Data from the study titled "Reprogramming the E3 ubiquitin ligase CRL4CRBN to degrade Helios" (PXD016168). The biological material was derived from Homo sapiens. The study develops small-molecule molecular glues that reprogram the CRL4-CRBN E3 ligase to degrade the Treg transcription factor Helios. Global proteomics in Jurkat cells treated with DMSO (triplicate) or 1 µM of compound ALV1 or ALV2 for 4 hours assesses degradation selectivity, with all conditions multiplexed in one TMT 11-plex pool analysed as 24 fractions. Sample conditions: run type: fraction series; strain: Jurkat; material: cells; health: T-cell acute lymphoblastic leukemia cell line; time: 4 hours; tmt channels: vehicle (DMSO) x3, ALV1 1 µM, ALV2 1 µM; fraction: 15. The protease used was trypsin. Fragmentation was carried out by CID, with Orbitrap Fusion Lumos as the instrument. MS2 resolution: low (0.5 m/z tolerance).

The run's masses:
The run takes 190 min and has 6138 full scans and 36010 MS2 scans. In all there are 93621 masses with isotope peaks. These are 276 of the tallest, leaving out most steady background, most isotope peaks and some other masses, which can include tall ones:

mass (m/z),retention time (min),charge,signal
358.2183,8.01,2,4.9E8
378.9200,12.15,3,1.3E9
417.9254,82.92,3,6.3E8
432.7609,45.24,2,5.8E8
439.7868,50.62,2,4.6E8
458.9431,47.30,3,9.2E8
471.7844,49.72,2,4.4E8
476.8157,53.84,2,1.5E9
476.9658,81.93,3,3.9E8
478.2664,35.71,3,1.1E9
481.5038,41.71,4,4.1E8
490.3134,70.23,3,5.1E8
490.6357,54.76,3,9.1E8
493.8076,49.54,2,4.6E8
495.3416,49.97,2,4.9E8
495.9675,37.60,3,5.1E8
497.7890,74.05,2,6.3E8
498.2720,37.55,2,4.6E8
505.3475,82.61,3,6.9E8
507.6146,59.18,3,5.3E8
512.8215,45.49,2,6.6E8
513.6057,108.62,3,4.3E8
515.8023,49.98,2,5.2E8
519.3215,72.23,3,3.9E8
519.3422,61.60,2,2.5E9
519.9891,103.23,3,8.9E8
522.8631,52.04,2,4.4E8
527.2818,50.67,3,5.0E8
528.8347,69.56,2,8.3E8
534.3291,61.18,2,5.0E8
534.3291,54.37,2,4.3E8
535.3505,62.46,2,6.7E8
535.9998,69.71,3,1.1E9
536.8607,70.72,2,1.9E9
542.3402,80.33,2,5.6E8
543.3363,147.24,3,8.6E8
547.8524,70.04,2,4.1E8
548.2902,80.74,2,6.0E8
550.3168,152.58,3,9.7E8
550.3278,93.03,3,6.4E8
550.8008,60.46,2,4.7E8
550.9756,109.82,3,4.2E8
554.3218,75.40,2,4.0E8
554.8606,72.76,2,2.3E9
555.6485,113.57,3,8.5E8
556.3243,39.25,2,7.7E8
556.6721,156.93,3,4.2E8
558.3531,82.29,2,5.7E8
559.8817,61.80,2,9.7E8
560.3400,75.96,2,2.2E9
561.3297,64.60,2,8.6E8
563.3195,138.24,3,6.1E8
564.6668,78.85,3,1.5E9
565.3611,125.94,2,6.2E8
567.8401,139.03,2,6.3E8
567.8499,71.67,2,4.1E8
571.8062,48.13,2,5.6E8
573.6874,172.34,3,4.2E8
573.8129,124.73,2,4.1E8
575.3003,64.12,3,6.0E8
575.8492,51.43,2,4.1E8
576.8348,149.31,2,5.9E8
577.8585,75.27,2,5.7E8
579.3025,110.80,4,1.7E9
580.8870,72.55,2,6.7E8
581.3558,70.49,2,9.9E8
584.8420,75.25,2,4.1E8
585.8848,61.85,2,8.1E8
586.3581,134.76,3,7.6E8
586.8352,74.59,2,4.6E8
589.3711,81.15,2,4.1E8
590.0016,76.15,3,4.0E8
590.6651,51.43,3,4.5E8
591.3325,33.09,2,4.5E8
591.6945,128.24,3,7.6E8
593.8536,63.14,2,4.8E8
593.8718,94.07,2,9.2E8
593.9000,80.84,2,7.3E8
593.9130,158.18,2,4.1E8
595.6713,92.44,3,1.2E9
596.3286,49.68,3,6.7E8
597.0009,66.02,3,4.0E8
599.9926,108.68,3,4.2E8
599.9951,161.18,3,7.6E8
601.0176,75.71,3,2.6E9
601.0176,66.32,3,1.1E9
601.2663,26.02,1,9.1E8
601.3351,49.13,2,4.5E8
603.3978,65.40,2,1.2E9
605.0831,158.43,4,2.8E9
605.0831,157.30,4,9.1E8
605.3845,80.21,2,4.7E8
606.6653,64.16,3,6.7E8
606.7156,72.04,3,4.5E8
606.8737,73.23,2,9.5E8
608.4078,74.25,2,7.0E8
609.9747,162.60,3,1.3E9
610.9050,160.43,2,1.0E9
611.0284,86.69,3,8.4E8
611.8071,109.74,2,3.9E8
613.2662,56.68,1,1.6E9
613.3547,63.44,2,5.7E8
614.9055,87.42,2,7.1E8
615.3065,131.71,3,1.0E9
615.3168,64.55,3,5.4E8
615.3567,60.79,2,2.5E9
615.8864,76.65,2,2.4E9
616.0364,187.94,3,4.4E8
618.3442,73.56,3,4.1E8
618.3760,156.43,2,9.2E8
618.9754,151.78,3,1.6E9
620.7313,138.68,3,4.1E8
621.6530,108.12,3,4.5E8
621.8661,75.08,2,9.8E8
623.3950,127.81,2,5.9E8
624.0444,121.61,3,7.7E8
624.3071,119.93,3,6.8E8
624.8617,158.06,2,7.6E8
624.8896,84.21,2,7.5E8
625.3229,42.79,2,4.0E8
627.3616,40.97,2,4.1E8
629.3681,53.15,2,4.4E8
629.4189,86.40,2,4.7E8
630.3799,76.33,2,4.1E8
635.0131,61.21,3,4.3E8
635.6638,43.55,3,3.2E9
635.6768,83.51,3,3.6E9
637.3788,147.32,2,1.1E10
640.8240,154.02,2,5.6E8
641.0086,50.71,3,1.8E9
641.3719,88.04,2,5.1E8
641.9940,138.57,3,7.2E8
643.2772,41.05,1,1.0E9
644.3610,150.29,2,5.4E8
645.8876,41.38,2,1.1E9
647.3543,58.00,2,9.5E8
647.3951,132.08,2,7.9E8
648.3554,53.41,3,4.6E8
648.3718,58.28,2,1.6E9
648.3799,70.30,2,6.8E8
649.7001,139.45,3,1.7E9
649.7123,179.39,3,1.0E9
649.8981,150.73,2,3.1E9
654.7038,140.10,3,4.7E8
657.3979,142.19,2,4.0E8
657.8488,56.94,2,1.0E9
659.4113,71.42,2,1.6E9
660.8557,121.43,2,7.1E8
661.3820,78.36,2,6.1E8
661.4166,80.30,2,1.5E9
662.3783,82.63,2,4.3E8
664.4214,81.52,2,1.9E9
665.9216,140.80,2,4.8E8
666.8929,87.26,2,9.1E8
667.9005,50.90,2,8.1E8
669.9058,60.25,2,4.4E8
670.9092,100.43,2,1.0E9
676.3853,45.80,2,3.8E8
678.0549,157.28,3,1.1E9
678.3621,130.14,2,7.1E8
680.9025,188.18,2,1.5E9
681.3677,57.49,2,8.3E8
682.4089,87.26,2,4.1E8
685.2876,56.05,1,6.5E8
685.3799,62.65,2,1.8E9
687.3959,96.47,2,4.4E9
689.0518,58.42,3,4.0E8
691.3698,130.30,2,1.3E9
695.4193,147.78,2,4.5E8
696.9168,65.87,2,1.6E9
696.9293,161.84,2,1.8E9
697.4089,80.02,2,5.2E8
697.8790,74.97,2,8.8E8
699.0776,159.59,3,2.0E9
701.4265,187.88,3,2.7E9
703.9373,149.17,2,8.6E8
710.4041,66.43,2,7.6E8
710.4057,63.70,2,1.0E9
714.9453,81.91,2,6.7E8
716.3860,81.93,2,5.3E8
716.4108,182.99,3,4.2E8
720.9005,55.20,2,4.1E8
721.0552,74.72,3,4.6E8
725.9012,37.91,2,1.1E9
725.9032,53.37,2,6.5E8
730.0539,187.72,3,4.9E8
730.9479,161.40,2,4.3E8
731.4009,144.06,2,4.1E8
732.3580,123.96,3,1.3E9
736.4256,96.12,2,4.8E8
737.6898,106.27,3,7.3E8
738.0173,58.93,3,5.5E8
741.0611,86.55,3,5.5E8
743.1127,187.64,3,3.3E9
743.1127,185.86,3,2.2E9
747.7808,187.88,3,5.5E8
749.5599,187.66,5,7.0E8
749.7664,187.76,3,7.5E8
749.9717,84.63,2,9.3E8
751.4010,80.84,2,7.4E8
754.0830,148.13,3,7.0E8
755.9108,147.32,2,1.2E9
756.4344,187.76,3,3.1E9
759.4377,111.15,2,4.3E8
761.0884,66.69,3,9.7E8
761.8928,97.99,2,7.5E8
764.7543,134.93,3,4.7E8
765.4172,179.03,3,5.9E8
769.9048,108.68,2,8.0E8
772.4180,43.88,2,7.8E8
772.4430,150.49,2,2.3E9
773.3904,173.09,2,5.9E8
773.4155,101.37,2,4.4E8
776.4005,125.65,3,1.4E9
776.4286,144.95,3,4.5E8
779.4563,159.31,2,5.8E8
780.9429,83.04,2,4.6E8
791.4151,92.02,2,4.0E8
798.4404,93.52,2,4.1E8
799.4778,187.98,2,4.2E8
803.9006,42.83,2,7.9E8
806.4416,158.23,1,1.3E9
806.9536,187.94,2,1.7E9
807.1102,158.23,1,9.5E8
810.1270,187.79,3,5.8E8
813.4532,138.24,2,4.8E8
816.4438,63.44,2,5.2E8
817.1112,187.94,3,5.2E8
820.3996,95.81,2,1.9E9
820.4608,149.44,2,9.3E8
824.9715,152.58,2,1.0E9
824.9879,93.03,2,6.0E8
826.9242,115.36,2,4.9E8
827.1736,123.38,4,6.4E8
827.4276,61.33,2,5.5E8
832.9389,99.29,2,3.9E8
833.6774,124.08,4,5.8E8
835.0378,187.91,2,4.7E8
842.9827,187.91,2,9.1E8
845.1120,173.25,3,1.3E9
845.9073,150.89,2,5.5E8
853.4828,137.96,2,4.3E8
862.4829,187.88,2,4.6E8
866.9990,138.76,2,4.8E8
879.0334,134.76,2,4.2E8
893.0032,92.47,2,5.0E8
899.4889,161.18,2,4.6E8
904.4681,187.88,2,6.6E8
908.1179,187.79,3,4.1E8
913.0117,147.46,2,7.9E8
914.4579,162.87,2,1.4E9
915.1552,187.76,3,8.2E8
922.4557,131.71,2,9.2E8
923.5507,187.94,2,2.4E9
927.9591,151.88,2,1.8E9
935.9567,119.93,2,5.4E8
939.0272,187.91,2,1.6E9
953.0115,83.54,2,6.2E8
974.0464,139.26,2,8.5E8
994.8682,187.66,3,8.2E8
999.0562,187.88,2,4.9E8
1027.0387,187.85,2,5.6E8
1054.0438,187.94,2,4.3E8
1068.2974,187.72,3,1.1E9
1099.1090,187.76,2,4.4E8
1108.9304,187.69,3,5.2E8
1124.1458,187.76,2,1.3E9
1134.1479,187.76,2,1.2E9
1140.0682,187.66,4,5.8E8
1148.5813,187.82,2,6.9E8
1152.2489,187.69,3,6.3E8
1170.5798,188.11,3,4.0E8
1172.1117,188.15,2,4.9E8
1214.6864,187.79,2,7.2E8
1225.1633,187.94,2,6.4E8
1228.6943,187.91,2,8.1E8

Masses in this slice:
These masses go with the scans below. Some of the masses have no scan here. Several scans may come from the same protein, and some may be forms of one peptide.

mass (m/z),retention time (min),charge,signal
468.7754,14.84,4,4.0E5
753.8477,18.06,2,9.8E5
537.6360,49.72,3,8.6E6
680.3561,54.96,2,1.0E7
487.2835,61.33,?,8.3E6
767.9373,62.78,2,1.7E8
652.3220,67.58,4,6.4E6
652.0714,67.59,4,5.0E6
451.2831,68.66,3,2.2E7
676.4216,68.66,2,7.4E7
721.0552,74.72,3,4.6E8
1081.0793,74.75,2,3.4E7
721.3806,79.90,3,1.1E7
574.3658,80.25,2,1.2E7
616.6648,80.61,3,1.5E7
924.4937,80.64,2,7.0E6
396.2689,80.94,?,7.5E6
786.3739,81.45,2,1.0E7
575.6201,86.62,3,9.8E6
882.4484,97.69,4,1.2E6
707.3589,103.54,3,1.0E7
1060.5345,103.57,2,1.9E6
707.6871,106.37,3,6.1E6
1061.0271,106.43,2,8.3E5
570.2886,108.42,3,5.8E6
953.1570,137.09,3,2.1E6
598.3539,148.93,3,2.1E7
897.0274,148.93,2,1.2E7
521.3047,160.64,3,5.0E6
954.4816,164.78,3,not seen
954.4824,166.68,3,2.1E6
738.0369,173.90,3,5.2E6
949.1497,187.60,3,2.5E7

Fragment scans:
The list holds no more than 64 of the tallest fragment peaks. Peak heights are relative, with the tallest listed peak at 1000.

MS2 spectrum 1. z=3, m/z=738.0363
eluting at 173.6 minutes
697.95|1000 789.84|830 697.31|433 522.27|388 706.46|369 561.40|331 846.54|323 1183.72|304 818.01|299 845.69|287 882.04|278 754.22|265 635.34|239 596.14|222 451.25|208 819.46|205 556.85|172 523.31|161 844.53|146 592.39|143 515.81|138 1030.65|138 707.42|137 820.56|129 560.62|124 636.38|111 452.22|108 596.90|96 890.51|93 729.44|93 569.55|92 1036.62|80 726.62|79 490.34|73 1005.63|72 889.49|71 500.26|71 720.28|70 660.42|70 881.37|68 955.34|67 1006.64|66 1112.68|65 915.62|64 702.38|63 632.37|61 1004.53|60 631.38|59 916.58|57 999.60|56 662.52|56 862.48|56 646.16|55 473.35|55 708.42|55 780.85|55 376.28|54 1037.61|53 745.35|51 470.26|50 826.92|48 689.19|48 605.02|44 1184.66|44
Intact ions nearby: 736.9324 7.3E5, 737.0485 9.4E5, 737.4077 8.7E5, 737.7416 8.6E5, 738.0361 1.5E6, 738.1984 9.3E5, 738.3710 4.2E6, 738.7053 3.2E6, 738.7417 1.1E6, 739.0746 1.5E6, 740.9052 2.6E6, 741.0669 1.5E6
Match: (+229.16)-EEC(+57.02)LQFTANALALAM(+15.99)ER
Confidence: very strong
From: Proteasome subunit beta type-6 (PSMB6, P28072)
Explained peaks: y3 at 451.25, b2-H2O at 470.26, y4 at 522.27, y4 13C at 523.31, b7²⁺ at 569.55, b8²⁺ at 605.02, y5 at 635.34, y5 13C at 636.38, y12²⁺ at 662.52, b10²⁺ at 697.31, y6 at 706.46, y6 13C at 707.42, y13²⁺ at 726.62, b11²⁺ at 754.22, b12²⁺ at 789.84, y7 at 819.46, y7 13C at 820.56, b5 at 889.49, y8 at 890.51, y9 at 1004.53, b6 at 1036.62, b6 13C at 1037.61

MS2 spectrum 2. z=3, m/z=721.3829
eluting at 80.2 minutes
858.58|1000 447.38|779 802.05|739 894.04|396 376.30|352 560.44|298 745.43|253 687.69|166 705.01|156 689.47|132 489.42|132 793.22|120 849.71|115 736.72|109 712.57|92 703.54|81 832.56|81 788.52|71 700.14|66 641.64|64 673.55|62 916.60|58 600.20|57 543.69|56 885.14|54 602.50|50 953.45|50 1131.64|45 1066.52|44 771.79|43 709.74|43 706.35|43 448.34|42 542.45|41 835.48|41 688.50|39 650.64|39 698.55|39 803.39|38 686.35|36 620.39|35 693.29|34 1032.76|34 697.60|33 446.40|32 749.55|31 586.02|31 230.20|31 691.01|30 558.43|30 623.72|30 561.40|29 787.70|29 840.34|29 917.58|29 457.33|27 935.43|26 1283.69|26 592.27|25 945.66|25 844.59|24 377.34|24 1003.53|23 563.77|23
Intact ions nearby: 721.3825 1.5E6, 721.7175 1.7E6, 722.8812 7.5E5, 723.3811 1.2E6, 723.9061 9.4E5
Match: (+229.16)-NLTEDNSQNQ(+0.98)DLIAK(+229.16)
Confidence: weak
Runners-up: (+229.16)-NLTEDNSQN(+0.98)QDLIAK(+229.16) - very weak
From: Ataxin-10 (ATXN10, Q9UBB4), if the peptide is right
Explained peaks for the first candidate: y1 at 376.30, y1 13C at 377.34, y2 at 447.38, y2 13C at 448.34, b2 at 457.33, y3-H2O at 542.45, b3 at 558.43, y3 at 560.44, y3 13C at 561.40, y4 at 673.55, b10²⁺ at 687.69, b11²⁺ at 745.43, y5 at 788.52, b12²⁺ at 802.05, b13-H2O²⁺ at 849.71, b13²⁺ at 858.58, b14²⁺ at 894.04, b6 at 916.60, b7 at 1003.53, b8 at 1131.64

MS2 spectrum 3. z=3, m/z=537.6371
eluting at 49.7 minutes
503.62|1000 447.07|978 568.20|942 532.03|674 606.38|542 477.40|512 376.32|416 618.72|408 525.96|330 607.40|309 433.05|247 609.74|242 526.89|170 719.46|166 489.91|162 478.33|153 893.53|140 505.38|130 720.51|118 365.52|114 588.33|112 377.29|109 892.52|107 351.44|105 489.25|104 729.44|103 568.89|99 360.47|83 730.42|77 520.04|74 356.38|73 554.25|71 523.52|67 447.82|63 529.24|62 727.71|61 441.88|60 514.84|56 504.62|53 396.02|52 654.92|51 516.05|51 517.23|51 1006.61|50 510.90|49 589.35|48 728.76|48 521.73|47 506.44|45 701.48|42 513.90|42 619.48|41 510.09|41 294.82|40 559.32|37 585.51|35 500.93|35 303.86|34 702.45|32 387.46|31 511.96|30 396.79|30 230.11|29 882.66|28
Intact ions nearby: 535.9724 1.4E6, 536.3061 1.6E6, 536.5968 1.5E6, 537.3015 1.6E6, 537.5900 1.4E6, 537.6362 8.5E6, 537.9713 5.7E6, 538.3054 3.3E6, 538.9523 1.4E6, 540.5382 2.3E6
Match: (+229.16)-HQSFYIETK(+229.16)
Confidence: very strong
From: DNA ligase 4 (LIG4, P49917)
Explained peaks: y4-H2O²⁺ at 351.44, y4²⁺ at 360.47, b4²⁺ at 365.52, y1 at 376.32, y1 13C at 377.29, y5²⁺ at 441.88, b5²⁺ at 447.07, y2 at 477.40, b6²⁺ at 503.62, parent-H2O³⁺ at 532.03, b7²⁺ at 568.20, y3-H2O at 588.33, y3 at 606.38, b8²⁺ at 618.72, y4 at 719.46, b4 at 729.44, y5 at 882.66, b5 at 892.52

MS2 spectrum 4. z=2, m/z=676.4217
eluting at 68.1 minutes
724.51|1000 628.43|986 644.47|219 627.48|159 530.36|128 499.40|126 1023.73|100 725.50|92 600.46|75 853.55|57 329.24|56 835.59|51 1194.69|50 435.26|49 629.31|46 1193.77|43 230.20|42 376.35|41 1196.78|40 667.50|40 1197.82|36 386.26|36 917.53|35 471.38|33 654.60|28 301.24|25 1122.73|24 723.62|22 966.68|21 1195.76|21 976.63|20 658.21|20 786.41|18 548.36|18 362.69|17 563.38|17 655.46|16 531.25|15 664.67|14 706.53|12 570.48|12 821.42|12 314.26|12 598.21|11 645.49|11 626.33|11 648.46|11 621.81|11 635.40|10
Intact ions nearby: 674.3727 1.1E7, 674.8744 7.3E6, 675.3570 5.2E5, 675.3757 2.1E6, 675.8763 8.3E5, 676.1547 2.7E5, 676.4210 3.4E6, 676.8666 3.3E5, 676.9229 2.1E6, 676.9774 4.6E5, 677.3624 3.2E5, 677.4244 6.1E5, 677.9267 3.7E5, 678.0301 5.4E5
Match: (+229.16)-VGLEPPPGK(+229.16)
Confidence: very strong
From: Cancer-related nucleoside-triphosphatase (NTPCR, Q9BSD7)
Explained peaks: a1 at 301.24, b1 at 329.24, y1 at 376.35, b2 at 386.26, a3 at 471.38, b3 at 499.40, y3 at 530.36, y3 13C at 531.25, a4 at 600.46, y4 at 627.48, b4 at 628.43, b4 13C at 629.31, parent-H2O²⁺ at 667.50, y5 at 724.51, b5 at 725.50, y6-H2O at 835.59, y6 at 853.55, y7 at 966.68, b8 at 976.63, y8 at 1023.73

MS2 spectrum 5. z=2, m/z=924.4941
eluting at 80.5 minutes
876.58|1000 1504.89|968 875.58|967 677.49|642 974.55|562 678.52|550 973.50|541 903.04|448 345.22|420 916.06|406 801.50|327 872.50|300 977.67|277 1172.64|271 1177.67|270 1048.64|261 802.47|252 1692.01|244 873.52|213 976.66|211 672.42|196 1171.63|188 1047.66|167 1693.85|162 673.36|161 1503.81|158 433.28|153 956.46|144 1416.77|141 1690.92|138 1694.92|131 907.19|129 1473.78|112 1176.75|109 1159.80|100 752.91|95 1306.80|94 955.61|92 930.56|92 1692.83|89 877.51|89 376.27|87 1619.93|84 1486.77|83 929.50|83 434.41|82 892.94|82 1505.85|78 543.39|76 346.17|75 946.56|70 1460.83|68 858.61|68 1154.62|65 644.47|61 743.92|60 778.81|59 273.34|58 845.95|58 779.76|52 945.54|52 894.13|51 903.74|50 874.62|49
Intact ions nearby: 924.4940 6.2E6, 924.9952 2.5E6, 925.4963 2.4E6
Match: (+229.16)-DPTEEATPTPFGK(+229.16)
Confidence: very strong
From: Rab3 GTPase-activating protein non-catalytic subunit (RAB3GAP2, Q9H2M9)
Explained peaks: b1 at 345.22, y1 at 376.27, y2 at 433.28, b3 at 543.39, b4 at 672.42, y4 at 677.49, b5 at 801.50, y6-NH3 at 858.61, b6 at 872.50, b6 13C at 873.52, y6 at 875.58, a7 at 945.54, b7-H2O at 955.61, b7 at 973.50, y7 at 976.66, y8 at 1047.66, b9-NH3 at 1154.62, b9 at 1171.63, y9 at 1176.75, y12-NH3 at 1486.77, y12 at 1503.81

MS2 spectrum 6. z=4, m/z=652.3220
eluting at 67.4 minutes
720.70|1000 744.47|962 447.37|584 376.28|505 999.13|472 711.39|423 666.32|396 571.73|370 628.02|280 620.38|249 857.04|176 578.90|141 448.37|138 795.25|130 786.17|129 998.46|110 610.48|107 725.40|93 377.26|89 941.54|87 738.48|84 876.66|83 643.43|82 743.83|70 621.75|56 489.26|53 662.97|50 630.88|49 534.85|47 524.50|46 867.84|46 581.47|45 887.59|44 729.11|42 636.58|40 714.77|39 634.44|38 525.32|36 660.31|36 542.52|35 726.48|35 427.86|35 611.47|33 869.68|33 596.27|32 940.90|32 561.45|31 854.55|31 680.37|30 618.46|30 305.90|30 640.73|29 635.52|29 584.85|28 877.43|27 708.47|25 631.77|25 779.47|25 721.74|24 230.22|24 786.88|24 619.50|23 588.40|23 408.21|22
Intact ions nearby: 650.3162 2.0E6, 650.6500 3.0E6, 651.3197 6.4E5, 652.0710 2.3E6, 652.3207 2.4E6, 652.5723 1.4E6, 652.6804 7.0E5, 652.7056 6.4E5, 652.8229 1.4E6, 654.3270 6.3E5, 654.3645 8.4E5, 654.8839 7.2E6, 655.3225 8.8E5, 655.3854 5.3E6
Match: (+229.16)-IHENHDSVYYTYEDYAK(+229.16) via the M+1 peak
Confidence: very strong
From: A-kinase anchor protein 11 (AKAP11, Q9UKA4)
Explained peaks: y1 at 376.28, y1 13C at 377.26, y2 at 447.37, y2 13C at 448.37, y3 at 610.48, y3 13C at 611.47, b13³⁺ at 628.02, b9²⁺ at 662.97, b14³⁺ or y14³⁺ at 666.32, b15³⁺ at 720.70, y4 at 725.40, y4 13C at 726.48, b10²⁺ at 744.47, b11-H2O²⁺ at 786.17, b11²⁺ at 795.25, y5 at 854.55, b12²⁺ at 876.66, b14²⁺ at 998.46, y14²⁺ at 999.13

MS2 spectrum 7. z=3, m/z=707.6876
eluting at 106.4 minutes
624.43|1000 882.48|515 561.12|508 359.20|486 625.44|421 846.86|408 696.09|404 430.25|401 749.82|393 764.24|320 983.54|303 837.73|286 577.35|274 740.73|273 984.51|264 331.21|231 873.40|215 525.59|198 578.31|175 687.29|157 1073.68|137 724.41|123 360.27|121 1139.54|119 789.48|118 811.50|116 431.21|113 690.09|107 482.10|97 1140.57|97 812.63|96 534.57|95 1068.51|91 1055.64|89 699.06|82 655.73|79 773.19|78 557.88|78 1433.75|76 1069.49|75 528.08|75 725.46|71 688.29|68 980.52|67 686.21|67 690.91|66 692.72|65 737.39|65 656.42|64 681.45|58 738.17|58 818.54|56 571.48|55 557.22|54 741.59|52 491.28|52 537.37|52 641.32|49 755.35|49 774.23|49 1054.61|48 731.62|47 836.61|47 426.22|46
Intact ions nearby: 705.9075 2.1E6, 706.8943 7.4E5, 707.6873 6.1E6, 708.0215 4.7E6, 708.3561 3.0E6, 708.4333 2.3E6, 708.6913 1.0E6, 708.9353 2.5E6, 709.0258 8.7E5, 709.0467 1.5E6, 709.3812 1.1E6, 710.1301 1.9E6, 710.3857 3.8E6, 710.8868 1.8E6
Match: (+229.16)-TPPVPDSGSAN(+0.98)GSFFAPSR
Confidence: strong
From: Mid1-interacting protein 1 (MID1IP1, Q9NPA3)
Explained peaks: b1 at 331.21, y3 at 359.20, y3 13C at 360.27, y4 at 430.25, y4 13C at 431.21, y10²⁺ at 528.08, b9²⁺ at 534.57, b10-H2O²⁺ at 561.12, y11²⁺ at 571.48, y5 at 577.35, b4 at 624.43, b4 13C at 625.44, y6 at 724.41, y6 13C at 725.46, y15²⁺ at 749.82, b14-H2O²⁺ at 764.24, y7 at 811.50, b6-H2O at 818.54, b6 at 836.61, b15-H2O²⁺ at 837.73, b15²⁺ at 846.86, b8 at 980.52, y9 at 983.54, y10 at 1054.61

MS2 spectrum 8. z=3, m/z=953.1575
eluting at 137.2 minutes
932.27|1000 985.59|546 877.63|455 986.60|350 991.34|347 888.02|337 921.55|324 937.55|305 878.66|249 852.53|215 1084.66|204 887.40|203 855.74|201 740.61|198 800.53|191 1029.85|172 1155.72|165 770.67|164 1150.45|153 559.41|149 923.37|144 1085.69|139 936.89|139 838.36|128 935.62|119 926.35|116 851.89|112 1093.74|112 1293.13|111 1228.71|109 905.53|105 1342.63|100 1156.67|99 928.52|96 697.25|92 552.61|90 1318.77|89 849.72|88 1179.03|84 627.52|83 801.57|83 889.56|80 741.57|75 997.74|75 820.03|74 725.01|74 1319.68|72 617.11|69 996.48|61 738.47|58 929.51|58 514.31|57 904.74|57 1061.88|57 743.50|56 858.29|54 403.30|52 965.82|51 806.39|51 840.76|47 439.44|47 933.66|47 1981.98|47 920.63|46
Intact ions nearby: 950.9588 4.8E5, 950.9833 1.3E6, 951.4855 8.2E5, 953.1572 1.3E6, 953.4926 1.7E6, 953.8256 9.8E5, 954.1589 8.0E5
Match: (+229.16)-VGQILHPEEC(+57.02)M(+15.99)YAVGQGALGVEVR
Confidence: very strong
From: Porphobilinogen deaminase (HMBS, P08397)
Explained peaks: y3 at 403.30, b6²⁺ at 439.44, b3 at 514.31, b8²⁺ at 552.61, y5 at 559.41, b9²⁺ at 617.11, b4 at 627.52, b10²⁺ at 697.25, b5 at 740.61, b5 13C at 741.57, y7 at 743.50, b11²⁺ at 770.67, y8 at 800.53, y8 13C at 801.57, a6 at 849.72, b12²⁺ at 851.89, b6 at 877.63, b6 13C at 878.66, b13²⁺ at 887.40, y9 at 928.52, y9 13C at 929.51, y17-H2O²⁺ at 933.66, b14²⁺ at 936.89, b15²⁺ at 965.82, y10 at 985.59, y10 13C at 986.60, y18²⁺ at 991.34, b16²⁺ at 1029.85, y11 at 1084.66, b18²⁺ at 1093.74, b19²⁺ at 1150.45, y12 at 1155.72, y12 13C at 1156.67, b20²⁺ at 1179.03, b22²⁺ at 1293.13, y13 at 1318.77, y13 13C at 1319.68, b23²⁺ at 1342.63

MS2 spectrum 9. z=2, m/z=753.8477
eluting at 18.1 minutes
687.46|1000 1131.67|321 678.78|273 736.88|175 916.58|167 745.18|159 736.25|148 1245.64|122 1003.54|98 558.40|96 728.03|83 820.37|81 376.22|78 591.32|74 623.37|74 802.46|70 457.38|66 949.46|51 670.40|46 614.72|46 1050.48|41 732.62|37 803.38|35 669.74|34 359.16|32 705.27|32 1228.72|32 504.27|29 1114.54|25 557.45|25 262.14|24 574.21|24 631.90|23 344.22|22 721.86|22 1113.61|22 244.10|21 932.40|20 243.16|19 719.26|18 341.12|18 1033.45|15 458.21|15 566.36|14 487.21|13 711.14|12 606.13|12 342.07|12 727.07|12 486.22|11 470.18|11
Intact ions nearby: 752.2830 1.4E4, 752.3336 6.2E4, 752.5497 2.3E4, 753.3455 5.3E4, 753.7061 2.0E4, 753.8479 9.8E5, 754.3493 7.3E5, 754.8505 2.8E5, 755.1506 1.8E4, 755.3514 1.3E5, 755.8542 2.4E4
Match: (+229.16)-NLTEDNSQNQD
Confidence: very strong
From: Ataxin-10 (ATXN10, Q9UBB4)
Explained peaks: y2-H2O at 244.10, y2 at 262.14, b1 at 344.22, y3-NH3 at 359.16, y3 at 376.22, b2 at 457.38, b2 13C at 458.21, y4 at 504.27, b3 at 558.40, y5-NH3 at 574.21, y5 at 591.32, b4-NH3 at 670.40, b4 at 687.46, y6 at 705.27, parent-H2O²⁺ at 745.18, y7 at 820.37, b6 at 916.58, y8-NH3 at 932.40, y8 at 949.46, b7 at 1003.54, y9 at 1050.48, b8-H2O at 1113.61, b8-NH3 at 1114.54, b8 at 1131.67, b9-NH3 at 1228.72, b9 at 1245.64

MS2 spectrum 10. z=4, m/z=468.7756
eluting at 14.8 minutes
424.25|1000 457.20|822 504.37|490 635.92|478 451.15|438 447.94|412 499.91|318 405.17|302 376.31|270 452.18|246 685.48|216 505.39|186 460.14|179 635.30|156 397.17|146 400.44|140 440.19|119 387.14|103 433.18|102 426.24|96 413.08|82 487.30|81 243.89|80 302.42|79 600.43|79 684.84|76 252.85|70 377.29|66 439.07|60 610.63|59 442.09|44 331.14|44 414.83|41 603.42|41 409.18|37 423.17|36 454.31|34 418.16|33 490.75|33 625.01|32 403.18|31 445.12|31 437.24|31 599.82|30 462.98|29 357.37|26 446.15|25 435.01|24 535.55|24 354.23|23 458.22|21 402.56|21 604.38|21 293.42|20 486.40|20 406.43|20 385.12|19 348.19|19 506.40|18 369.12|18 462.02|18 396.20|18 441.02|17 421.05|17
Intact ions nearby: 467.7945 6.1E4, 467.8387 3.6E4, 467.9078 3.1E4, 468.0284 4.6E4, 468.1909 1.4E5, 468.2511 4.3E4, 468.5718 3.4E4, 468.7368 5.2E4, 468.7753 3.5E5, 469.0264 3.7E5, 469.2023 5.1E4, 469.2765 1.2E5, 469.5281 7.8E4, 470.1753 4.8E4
Match: (+229.16)-SK(+229.16)HEEEAVQK(+229.16)
Confidence: strong
From: Rab3 GTPase-activating protein non-catalytic subunit (RAB3GAP2, Q9H2M9)
Explained peaks: y1 at 376.31, y1 13C at 377.29, y8³⁺ or b6³⁺ at 400.44, b7³⁺ at 424.25, b8³⁺ at 457.20, y2-NH3 at 487.30, b9³⁺ at 499.91, y2 at 504.37, y2 13C at 505.39, y3 at 603.42, y3 13C at 604.38, b7²⁺ at 635.30

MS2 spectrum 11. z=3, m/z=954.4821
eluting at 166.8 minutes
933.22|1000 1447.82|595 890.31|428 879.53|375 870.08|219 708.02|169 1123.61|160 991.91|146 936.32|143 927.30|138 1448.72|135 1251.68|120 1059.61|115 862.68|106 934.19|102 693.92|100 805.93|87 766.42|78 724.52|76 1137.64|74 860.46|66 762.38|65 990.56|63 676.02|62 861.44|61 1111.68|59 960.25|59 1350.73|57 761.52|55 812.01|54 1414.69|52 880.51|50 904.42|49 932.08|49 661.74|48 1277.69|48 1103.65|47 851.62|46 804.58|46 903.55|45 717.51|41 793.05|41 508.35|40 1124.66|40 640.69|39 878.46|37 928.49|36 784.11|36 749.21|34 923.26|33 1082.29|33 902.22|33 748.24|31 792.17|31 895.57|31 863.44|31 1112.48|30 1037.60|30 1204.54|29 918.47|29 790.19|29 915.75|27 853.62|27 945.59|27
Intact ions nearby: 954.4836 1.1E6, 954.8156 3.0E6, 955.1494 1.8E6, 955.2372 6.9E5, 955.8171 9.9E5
Match: (+229.16)-GFNMSIPM(+15.99)PGHPVNFSSVTLEQAR
Confidence: strong
From: Ubiquitin-like modifier-activating enzyme ATG7 (ATG7, O95352)
Explained peaks: y12²⁺ at 676.02, b11²⁺ at 708.02, y6 at 717.51, y13²⁺ at 724.52, b5 at 766.42, y14²⁺ at 793.05, b13²⁺ at 805.93, y16²⁺ at 870.08, b6 at 879.53, b6 13C at 880.51, y8 at 903.55, b15²⁺ at 936.32, y9 at 990.56, y18²⁺ at 991.91, b8 or b19²⁺ at 1123.61, y10 at 1137.64, y11 at 1251.68, b10 at 1277.69, y12 at 1350.73, b11 at 1414.69, y13 at 1447.82, y13 13C at 1448.72

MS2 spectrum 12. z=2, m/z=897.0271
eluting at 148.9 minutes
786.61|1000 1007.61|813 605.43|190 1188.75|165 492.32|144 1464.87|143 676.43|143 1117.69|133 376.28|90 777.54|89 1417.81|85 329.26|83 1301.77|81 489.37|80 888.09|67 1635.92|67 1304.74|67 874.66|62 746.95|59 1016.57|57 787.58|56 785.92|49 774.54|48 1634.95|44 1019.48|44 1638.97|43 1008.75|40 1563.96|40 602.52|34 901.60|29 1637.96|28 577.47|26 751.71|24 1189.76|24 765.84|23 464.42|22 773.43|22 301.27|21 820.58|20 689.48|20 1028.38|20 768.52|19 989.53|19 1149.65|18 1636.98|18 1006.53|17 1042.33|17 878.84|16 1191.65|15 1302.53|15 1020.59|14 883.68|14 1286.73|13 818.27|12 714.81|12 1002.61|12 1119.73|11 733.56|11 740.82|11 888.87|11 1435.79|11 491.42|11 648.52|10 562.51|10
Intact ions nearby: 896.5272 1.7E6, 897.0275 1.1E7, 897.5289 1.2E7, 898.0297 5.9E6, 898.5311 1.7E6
Match: (+229.16)-VYLATDDPSLLK(+229.16)
Confidence: very strong
From: Alpha-(1,6)-fucosyltransferase (FUT8, Q9BYC5)
Explained peaks: a1 at 301.27, b1 at 329.26, y1 at 376.28, a2 at 464.42, y2 at 489.37, b2 at 492.32, a3 at 577.47, y3 at 602.52, b3 at 605.43, b4 at 676.43, y4 at 689.48, b5 at 777.54, y5 at 786.61, y5 13C at 787.58, b6-H2O at 874.66, parent-H2O²⁺ at 888.09, y6 at 901.60, b7-H2O at 989.53, b7 at 1007.61, b7 13C at 1008.75, y7 at 1016.57, y8 at 1117.69, y9 at 1188.75, y9 13C at 1189.76, b9 at 1191.65, b10-H2O at 1286.73, y10 at 1301.77, b10 at 1304.74, b11 at 1417.81, y11 at 1464.87

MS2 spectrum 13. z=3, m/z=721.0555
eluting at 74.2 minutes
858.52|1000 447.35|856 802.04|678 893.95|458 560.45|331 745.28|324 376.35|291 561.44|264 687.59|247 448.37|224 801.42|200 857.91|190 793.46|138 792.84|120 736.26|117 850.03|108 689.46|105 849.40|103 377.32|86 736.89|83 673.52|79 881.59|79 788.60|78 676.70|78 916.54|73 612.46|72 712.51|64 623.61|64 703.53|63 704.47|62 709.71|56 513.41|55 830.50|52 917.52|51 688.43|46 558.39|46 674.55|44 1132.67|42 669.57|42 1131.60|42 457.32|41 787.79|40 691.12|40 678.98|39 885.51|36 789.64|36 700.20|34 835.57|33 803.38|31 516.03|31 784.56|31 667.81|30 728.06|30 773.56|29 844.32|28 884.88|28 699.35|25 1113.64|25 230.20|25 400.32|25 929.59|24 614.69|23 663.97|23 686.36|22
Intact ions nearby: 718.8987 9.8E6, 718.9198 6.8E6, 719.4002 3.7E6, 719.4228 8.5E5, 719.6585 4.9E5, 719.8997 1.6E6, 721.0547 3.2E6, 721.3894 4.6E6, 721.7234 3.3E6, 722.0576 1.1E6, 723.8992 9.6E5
Relative to scan 9, the neutral mass is about 654.46 Da heavier. The peaks in common include that scan's b2, b3 and b8.
Match: (+229.16)-NLTEDNSQNQDLIAK(+229.16)
Confidence: very strong
From: Ataxin-10 (ATXN10, Q9UBB4)
Explained peaks: y1 at 376.35, y1 13C at 377.32, y2 at 447.35, y2 13C at 448.37, b2 at 457.32, y7²⁺ at 516.03, b3 at 558.39, y3 at 560.45, y4 at 673.52, y4 13C at 674.55, b10²⁺ at 687.59, b11²⁺ at 745.28, y5 at 788.60, y5 13C at 789.64, y12-H2O²⁺ at 793.46, b12²⁺ at 801.42, b13²⁺ at 857.91, b8 at 1131.60

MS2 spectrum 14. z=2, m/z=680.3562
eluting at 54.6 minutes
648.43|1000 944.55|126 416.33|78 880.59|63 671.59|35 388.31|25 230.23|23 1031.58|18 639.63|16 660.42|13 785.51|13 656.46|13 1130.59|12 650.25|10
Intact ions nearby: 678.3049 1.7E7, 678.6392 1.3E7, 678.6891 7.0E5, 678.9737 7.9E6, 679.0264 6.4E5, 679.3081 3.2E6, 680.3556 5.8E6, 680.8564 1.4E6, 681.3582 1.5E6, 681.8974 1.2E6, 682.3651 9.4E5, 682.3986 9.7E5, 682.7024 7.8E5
Match: (+229.16)-WPNSVM(+15.99)APGR
Confidence: weak
From: Mitotic deacetylase-associated SANT domain protein (MIDEAS, Q6PJG2), if the peptide is right
Explained peaks: a1 at 388.31, b1 at 416.33, parent-H2O²⁺ at 671.59, y9 at 944.55, b7 at 1031.58

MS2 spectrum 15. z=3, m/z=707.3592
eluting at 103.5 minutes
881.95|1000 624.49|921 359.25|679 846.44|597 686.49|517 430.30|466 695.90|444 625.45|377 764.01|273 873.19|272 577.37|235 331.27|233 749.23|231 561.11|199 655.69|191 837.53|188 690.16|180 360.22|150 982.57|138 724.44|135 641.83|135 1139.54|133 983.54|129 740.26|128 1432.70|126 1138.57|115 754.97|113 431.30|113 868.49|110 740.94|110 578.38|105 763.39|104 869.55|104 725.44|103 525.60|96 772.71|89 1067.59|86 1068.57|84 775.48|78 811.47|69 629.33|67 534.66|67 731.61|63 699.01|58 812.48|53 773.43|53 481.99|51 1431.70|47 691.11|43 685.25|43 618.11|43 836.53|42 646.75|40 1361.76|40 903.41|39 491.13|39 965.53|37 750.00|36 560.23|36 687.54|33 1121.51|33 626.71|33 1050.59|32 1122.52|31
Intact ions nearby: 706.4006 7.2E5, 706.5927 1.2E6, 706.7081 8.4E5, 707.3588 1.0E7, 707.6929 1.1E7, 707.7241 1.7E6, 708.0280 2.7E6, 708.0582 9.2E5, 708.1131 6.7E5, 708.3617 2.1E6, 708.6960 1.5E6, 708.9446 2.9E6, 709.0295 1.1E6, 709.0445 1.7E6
Relative to scan 7, this peptide measures about 0.99 Da lighter. The peaks in common include that scan's b1, b4, b6, y3, y4, y5, y6 and y7.
Match: (+229.16)-TPPVPDSGSANGSFFAPSR
Confidence: very strong
From: Mid1-interacting protein 1 (MID1IP1, Q9NPA3)
Explained peaks: b1 at 331.27, y3 at 359.25, y3 13C at 360.22, y4 at 430.30, y4 13C at 431.30, b10-H2O²⁺ at 561.11, y5 at 577.37, y5 13C at 578.38, b11-H2O²⁺ at 618.11, b4 at 624.49, b4 13C at 625.45, b12²⁺ at 655.69, b13-H2O²⁺ at 690.16, b13²⁺ at 699.01, y6 at 724.44, y15²⁺ at 749.23, b14-H2O²⁺ at 763.39, b14²⁺ at 772.71, y7 at 811.47, b6 at 836.53, y8 at 868.49, y9-NH3 at 965.53, y9 at 982.57, b9 at 1067.59, b10 at 1138.57

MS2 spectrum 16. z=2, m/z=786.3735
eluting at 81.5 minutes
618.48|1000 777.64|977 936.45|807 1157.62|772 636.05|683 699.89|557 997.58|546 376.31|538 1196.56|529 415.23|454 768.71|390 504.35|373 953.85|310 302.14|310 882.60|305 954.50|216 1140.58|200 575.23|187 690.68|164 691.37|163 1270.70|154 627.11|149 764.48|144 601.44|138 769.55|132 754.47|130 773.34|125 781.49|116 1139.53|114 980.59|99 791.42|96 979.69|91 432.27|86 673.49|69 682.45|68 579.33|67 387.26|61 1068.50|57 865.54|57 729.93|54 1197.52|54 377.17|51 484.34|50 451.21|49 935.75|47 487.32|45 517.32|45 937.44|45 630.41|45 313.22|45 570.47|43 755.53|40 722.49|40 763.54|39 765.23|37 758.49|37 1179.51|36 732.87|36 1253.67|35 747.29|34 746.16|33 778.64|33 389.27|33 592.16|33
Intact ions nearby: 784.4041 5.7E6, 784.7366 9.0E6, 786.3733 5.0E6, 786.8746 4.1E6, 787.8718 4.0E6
Match: (+42.01)-MQIC(+57.02)DTYNQK(+229.16)
Confidence: very strong
From: Mid1-interacting protein 1 (MID1IP1, Q9NPA3)
Explained peaks: b2 at 302.14, y1 at 376.31, y1 13C at 377.17, a3 at 387.26, b3 at 415.23, y2-NH3 at 487.32, y2 at 504.35, b4 at 575.23, y7²⁺ at 579.33, y3-NH3 at 601.44, y3 at 618.48, y8-H2O²⁺ at 627.11, y8²⁺ at 636.05, y9²⁺ at 699.89, y4-H2O at 763.54, y4-NH3 at 764.48, b6-H2O at 773.34, parent-H2O²⁺ at 777.64, y4 at 781.49, b6 at 791.42, y5-NH3 at 865.54, y5 at 882.60, b7-H2O at 936.45, b7 at 954.50, y6-NH3 at 980.59, y6 at 997.58, b8 at 1068.50, y7-H2O at 1139.53, y7-NH3 at 1140.58, y7 at 1157.62, b9-NH3 at 1179.51, b9 at 1196.56, b9 13C at 1197.52, y8-NH3 at 1253.67, y8 at 1270.70

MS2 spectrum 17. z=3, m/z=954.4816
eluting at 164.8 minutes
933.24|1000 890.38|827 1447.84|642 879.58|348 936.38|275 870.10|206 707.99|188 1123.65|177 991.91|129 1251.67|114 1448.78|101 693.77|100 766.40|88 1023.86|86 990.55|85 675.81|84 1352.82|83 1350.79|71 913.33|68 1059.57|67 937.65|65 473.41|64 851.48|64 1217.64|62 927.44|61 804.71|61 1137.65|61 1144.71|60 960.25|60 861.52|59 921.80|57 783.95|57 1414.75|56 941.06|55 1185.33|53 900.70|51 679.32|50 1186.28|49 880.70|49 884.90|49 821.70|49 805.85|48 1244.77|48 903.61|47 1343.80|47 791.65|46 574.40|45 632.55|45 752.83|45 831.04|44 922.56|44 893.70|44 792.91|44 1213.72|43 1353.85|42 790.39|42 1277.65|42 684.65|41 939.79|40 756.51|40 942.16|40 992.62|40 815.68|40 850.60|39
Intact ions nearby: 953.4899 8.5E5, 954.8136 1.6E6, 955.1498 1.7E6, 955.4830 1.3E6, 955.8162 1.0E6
The same precursor as scan 11, but 2 min earlier. The peaks in common include that scan's y10, y11, y12, y12²⁺, y13, y14²⁺, y16²⁺ and y18²⁺.
Match: (+229.16)-GFNMSIPM(+15.99)PGHPVNFSSVTLEQAR
Confidence: very strong
From: Ubiquitin-like modifier-activating enzyme ATG7 (ATG7, O95352)
Explained peaks: y12²⁺ at 675.81, b4 at 679.32, y19-H2O³⁺ or y19-NH3³⁺ at 693.77, b11²⁺ at 707.99, b12²⁺ at 756.51, b5 at 766.40, y14²⁺ at 792.91, y15²⁺ at 821.70, y16²⁺ at 870.10, b6 at 879.58, b6 13C at 880.70, y8 at 903.61, b15²⁺ at 936.38, y9 at 990.55, y18²⁺ at 991.91, b17²⁺ at 1023.86, b8 or b19²⁺ at 1123.65, y10 at 1137.65, b21²⁺ at 1244.77, y11 at 1251.67, b10 at 1277.65, y12 at 1350.79, b11 at 1414.75, y13 at 1447.84, y13 13C at 1448.78

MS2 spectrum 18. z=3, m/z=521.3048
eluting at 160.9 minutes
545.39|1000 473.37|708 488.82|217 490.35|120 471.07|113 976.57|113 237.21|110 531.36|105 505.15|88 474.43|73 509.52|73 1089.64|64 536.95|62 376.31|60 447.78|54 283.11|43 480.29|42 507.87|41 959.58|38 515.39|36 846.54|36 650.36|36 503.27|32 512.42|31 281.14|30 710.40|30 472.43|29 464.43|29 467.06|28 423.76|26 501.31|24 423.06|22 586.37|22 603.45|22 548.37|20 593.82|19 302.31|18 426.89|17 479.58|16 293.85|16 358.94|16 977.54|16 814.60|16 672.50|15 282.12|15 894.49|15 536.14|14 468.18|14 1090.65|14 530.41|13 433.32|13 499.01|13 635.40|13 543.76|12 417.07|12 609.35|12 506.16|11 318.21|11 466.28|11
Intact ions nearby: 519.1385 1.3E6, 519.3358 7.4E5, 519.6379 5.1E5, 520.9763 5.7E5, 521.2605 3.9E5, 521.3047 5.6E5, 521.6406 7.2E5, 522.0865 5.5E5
Match: (+229.16)-LENMENLLK(+229.16)
Confidence: weak
Runners-up: (+229.16)-LENMELNLK(+229.16) - very weak
From: Zinc finger protein 777 (ZNF777, Q9ULD5), if the peptide is right
Explained peaks for the first candidate: y1 at 376.31, y6²⁺ at 488.82, parent-H2O³⁺ at 515.39, y7²⁺ at 545.39, b3 at 586.37, b5 at 846.54, y6-NH3 at 959.58, y6 at 976.57, y6 13C at 977.54

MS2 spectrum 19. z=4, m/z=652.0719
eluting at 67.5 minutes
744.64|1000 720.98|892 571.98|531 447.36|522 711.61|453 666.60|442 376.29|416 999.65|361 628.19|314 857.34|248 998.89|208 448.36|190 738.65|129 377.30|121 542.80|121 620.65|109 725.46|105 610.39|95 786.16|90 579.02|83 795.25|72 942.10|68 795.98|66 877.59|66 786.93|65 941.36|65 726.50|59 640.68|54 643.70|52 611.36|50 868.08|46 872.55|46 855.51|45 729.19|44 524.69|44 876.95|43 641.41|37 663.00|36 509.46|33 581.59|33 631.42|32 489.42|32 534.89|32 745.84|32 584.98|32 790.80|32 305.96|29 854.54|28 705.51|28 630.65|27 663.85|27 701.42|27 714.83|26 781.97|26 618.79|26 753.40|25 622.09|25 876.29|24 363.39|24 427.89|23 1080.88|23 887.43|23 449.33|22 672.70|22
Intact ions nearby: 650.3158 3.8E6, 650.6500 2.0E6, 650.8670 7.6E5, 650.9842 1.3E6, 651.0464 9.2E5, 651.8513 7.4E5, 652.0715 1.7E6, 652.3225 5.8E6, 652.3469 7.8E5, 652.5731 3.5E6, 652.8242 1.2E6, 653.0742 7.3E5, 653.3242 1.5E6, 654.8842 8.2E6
Match: (+229.16)-IHENHDSVYYTYEDYAK(+229.16)
Confidence: very strong
From: A-kinase anchor protein 11 (AKAP11, Q9UKA4)
Explained peaks: y1 at 376.29, y1 13C at 377.30, y2 at 447.36, y2 13C at 448.36, y3 at 610.39, y3 13C at 611.36, y8²⁺ at 641.41, b9²⁺ at 663.00, y14³⁺ at 666.60, b4-H2O at 705.51, y4 at 725.46, y4 13C at 726.50, b10²⁺ at 744.64, b11-H2O²⁺ at 786.16, y5 at 854.54, y13²⁺ at 942.10, y14²⁺ or b14²⁺ at 998.89

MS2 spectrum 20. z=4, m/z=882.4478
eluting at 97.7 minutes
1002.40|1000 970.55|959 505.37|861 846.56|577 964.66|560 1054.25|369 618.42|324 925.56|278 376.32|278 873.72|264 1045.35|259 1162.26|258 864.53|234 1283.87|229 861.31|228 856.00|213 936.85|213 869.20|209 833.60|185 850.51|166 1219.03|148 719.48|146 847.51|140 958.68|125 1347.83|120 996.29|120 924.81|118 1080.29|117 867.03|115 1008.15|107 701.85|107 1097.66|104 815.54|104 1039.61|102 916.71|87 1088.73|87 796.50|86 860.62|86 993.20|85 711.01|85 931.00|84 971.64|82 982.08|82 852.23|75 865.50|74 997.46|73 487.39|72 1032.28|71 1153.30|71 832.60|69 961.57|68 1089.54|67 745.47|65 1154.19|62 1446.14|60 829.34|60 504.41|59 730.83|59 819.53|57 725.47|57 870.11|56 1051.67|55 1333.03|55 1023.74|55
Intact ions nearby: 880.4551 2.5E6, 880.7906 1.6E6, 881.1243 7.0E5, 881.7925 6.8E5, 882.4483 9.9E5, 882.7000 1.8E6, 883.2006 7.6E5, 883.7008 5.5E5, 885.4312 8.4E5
Match: (+229.16)-EFAPATPPSTPHNSSVGSLSENEQNTIEK(+229.16)
Confidence: very strong
From: A-kinase anchor protein 11 (AKAP11, Q9UKA4)
Explained peaks: y1 at 376.32, y2-H2O at 487.39, y2 at 505.37, y3 at 618.42, y10²⁺ at 711.01, y4 at 719.48, b5 at 745.47, y5-H2O at 815.54, b14²⁺ at 832.60, y5 at 833.60, b6 at 846.56, b6 13C at 847.51, b15-H2O²⁺ at 867.03, b16-H2O²⁺ at 916.71, b7-H2O or b16²⁺ at 925.56, y6 at 961.57, y27³⁺ at 1008.15, b19²⁺ at 1054.25, b20-H2O²⁺ at 1088.73, b20²⁺ at 1097.66, b21-H2O²⁺ at 1153.30, b21²⁺ at 1162.26, b22²⁺ at 1219.03, b23²⁺ or y22-H2O²⁺ at 1283.87, b24²⁺ at 1347.83, b26-H2O²⁺ at 1446.14

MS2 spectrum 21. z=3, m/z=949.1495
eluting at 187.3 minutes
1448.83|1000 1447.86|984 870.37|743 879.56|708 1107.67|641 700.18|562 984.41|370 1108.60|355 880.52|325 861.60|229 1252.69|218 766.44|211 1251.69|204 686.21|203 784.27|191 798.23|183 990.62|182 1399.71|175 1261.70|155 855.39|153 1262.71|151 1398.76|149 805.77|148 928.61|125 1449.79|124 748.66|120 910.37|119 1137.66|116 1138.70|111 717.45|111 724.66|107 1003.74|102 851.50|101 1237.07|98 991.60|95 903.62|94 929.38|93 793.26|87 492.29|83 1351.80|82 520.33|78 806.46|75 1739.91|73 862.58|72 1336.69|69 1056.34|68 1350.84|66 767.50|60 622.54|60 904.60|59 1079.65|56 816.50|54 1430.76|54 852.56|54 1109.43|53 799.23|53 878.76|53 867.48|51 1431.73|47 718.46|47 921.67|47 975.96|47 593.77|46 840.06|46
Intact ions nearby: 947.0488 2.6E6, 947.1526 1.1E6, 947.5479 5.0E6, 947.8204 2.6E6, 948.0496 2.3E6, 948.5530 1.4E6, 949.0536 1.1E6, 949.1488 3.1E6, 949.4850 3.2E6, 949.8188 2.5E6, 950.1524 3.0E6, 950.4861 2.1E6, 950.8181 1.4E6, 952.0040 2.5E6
Compared with scan 17, this peptide measures about 16.00 Da lighter. Shared peaks include scan 17's y8, y9, y10, y11, y12, y13, y14²⁺ and y16²⁺. Moved by the same mass, divided by the ion's charge: scan 17's b10 to 1261.70, b11 to 1398.76, b11²⁺ to 700.18, b12²⁺ to 748.66, b15²⁺ to 928.61.
Match: (+229.16)-GFNMSIPMPGHPVNFSSVTLEQAR
Confidence: very strong
From: Ubiquitin-like modifier-activating enzyme ATG7 (ATG7, O95352)
Explained peaks: a3 at 520.33, b11²⁺ at 700.18, y6 at 717.45, y6 13C at 718.46, y13²⁺ at 724.66, b12²⁺ at 748.66, b5 at 766.44, b5 13C at 767.50, y14²⁺ at 793.26, b13²⁺ at 798.23, y7 at 816.50, a6 at 851.50, b14²⁺ at 855.39, y16²⁺ at 870.37, b6 at 879.56, b6 13C at 880.52, y8 at 903.62, y8 13C at 904.60, b15²⁺ at 928.61, y18²⁺ at 984.41, y9 at 990.62, y9 13C at 991.60, a8 at 1079.65, b8 at 1107.67, b8 13C at 1108.60, y10 at 1137.66, b21²⁺ at 1237.07, y11 at 1251.69, b10 at 1261.70, b10 13C at 1262.71, y12 at 1350.84, b11 at 1398.76, y13-NH3 at 1430.76, y13-NH3 13C at 1431.73, y13 at 1447.86, y13 13C at 1448.83

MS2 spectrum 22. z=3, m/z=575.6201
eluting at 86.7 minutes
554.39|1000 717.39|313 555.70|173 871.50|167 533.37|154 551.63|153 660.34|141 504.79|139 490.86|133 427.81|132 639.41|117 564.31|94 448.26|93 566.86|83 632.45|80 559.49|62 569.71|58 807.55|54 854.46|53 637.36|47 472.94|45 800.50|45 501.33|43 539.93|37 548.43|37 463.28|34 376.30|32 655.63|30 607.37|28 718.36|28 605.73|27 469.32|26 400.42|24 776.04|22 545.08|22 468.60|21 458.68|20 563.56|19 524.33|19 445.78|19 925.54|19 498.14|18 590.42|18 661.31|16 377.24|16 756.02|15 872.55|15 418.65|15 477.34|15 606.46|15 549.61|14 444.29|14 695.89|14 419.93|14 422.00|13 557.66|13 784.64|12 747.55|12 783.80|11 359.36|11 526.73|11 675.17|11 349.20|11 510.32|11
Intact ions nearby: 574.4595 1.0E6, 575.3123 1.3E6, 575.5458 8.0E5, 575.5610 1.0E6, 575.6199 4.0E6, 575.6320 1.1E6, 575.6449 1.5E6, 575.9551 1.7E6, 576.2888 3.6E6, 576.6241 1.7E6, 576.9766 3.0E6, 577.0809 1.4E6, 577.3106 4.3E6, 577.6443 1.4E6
Match: (+229.16)-FM(+15.99)LYAHGPDLC(+57.02)R
Confidence: very strong
From: Ribonuclease 3 (DROSHA, Q9NRR4)
Explained peaks: y7²⁺ at 427.81, y3 at 448.26, y8²⁺ at 463.28, b6²⁺ at 504.79, b7²⁺ at 533.37, b3 at 637.36, b9²⁺ at 639.41, y5 at 660.34, y5 13C at 661.31, y6 at 717.39, y6 13C at 718.36, b11²⁺ at 776.04, b4 at 800.50, y7 at 854.46, b5 at 871.50, b5 13C at 872.55

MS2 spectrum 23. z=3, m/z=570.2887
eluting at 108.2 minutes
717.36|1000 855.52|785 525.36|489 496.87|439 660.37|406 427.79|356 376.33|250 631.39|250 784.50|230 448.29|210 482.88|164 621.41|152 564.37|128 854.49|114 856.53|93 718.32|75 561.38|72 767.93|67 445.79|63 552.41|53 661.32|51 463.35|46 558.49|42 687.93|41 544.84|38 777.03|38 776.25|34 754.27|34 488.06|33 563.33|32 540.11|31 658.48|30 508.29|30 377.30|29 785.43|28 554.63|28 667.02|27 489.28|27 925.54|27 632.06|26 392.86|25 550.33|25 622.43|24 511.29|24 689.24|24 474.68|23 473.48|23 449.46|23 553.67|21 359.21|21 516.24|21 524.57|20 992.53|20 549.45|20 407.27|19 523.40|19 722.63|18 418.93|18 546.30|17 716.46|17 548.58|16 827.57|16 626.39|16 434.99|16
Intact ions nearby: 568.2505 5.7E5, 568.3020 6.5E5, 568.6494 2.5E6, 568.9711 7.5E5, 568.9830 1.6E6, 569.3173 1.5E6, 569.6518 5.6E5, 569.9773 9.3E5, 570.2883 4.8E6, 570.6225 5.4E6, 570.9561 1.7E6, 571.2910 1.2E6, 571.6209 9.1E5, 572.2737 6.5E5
Against scan 22, this peptide measures about 15.99 Da lighter. Shared peaks include that scan's y3, y5, y6, y7, y7²⁺ and y8²⁺. Moved by the same mass, divided by the ion's charge: that scan's b3 to 621.41, b4 to 784.50, b5 to 855.52, b6²⁺ to 496.87, b7²⁺ to 525.36.
Match: (+229.16)-FMLYAHGPDLC(+57.02)R
Confidence: very strong
From: Ribonuclease 3 (DROSHA, Q9NRR4)
Explained peaks: y6²⁺ at 359.21, y7²⁺ at 427.79, y3 at 448.29, y3 13C at 449.46, y8²⁺ at 463.35, b6²⁺ at 496.87, b2 at 508.29, b7²⁺ at 525.36, y9²⁺ at 544.84, y4 at 563.33, parent-H2O³⁺ at 564.37, b3 at 621.41, b3 13C at 622.43, b9²⁺ at 631.39, y5 at 660.37, y5 13C at 661.32, y11²⁺ at 667.02, b10²⁺ at 687.93, y6 at 717.36, y6 13C at 718.32, b11²⁺ at 767.93, b4 at 784.50, b4 13C at 785.43, y7 at 854.49, b5 at 855.52, b5 13C at 856.53, y8 at 925.54, b6 at 992.53

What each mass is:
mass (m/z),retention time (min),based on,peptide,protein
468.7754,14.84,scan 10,(+229.16)-SK(+229.16)HEEEAVQK(+229.16),RAB3GAP2
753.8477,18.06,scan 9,(+229.16)-NLTEDNSQNQD,ATXN10
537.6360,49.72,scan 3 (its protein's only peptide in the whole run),(+229.16)-HQSFYIETK(+229.16),LIG4 (rests on one peptide)
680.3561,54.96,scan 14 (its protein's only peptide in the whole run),(+229.16)-WPNSVM(+15.99)APGR (uncertain),"MIDEAS, if the peptide is right (rests on one peptide)"
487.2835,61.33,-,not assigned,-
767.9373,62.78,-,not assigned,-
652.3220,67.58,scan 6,(+229.16)-IHENHDSVYYTYEDYAK(+229.16) via the M+1 peak,AKAP11
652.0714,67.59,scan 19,(+229.16)-IHENHDSVYYTYEDYAK(+229.16),AKAP11
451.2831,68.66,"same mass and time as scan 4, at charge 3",(+229.16)-VGLEPPPGK(+229.16),NTPCR
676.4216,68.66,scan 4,(+229.16)-VGLEPPPGK(+229.16),NTPCR
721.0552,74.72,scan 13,(+229.16)-NLTEDNSQNQDLIAK(+229.16),ATXN10
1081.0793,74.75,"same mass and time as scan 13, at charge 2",(+229.16)-NLTEDNSQNQDLIAK(+229.16),ATXN10
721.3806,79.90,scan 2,(+229.16)-NLTEDNSQNQ(+0.98)DLIAK(+229.16) (only a guess),"ATXN10, if the peptide is right"
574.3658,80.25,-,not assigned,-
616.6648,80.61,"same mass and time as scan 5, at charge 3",(+229.16)-DPTEEATPTPFGK(+229.16),RAB3GAP2
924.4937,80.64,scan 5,(+229.16)-DPTEEATPTPFGK(+229.16),RAB3GAP2
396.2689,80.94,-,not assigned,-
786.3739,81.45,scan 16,(+42.01)-MQIC(+57.02)DTYNQK(+229.16),MID1IP1
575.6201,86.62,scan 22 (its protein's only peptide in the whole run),(+229.16)-FM(+15.99)LYAHGPDLC(+57.02)R,DROSHA (rests on one peptide)
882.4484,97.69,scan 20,(+229.16)-EFAPATPPSTPHNSSVGSLSENEQNTIEK(+229.16),AKAP11
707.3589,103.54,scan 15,(+229.16)-TPPVPDSGSANGSFFAPSR,MID1IP1
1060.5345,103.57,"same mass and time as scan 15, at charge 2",(+229.16)-TPPVPDSGSANGSFFAPSR,MID1IP1
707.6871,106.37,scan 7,(+229.16)-TPPVPDSGSAN(+0.98)GSFFAPSR,MID1IP1
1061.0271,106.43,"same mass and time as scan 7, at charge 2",(+229.16)-TPPVPDSGSAN(+0.98)GSFFAPSR,MID1IP1
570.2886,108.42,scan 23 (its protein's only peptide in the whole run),(+229.16)-FMLYAHGPDLC(+57.02)R,DROSHA (rests on one peptide)
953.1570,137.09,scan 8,(+229.16)-VGQILHPEEC(+57.02)M(+15.99)YAVGQGALGVEVR,HMBS
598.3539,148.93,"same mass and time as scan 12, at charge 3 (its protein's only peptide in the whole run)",(+229.16)-VYLATDDPSLLK(+229.16),FUT8 (rests on one peptide)
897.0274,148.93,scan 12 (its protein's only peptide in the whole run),(+229.16)-VYLATDDPSLLK(+229.16),FUT8 (rests on one peptide)
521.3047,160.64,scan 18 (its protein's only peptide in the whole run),(+229.16)-LENMENLLK(+229.16) (only a guess),"ZNF777, if the peptide is right (rests on one peptide)"
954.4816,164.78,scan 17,(+229.16)-GFNMSIPM(+15.99)PGHPVNFSSVTLEQAR,ATG7
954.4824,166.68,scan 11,(+229.16)-GFNMSIPM(+15.99)PGHPVNFSSVTLEQAR,ATG7
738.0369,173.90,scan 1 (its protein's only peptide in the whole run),(+229.16)-EEC(+57.02)LQFTANALALAM(+15.99)ER,PSMB6 (rests on one peptide)
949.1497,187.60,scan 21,(+229.16)-GFNMSIPMPGHPVNFSSVTLEQAR,ATG7

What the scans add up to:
- Scans 5 and 10: 2 peptides of Rab3 GTPase-activating protein non-catalytic subunit (RAB3GAP2, Q9H2M9). These scans cover residues 354-363 and 1236-1248 of its 1393 residues.
- Scans 6, 19 and 20: 2 peptides of A-kinase anchor protein 11 (AKAP11, Q9UKA4). These scans cover residues 477-493 and 1131-1159 of its 1901 residues.
- Scans 7, 15 and 16: 2 peptides of Mid1-interacting protein 1 (MID1IP1, Q9NPA3). These scans cover residues 2-11 and 67-85 of its 183 residues.
- Scans 9 and 13: 2 peptides of Ataxin-10 (ATXN10, Q9UBB4). These scans cover residues 424-438 of its 475 residues. Scan 2 may belong here too.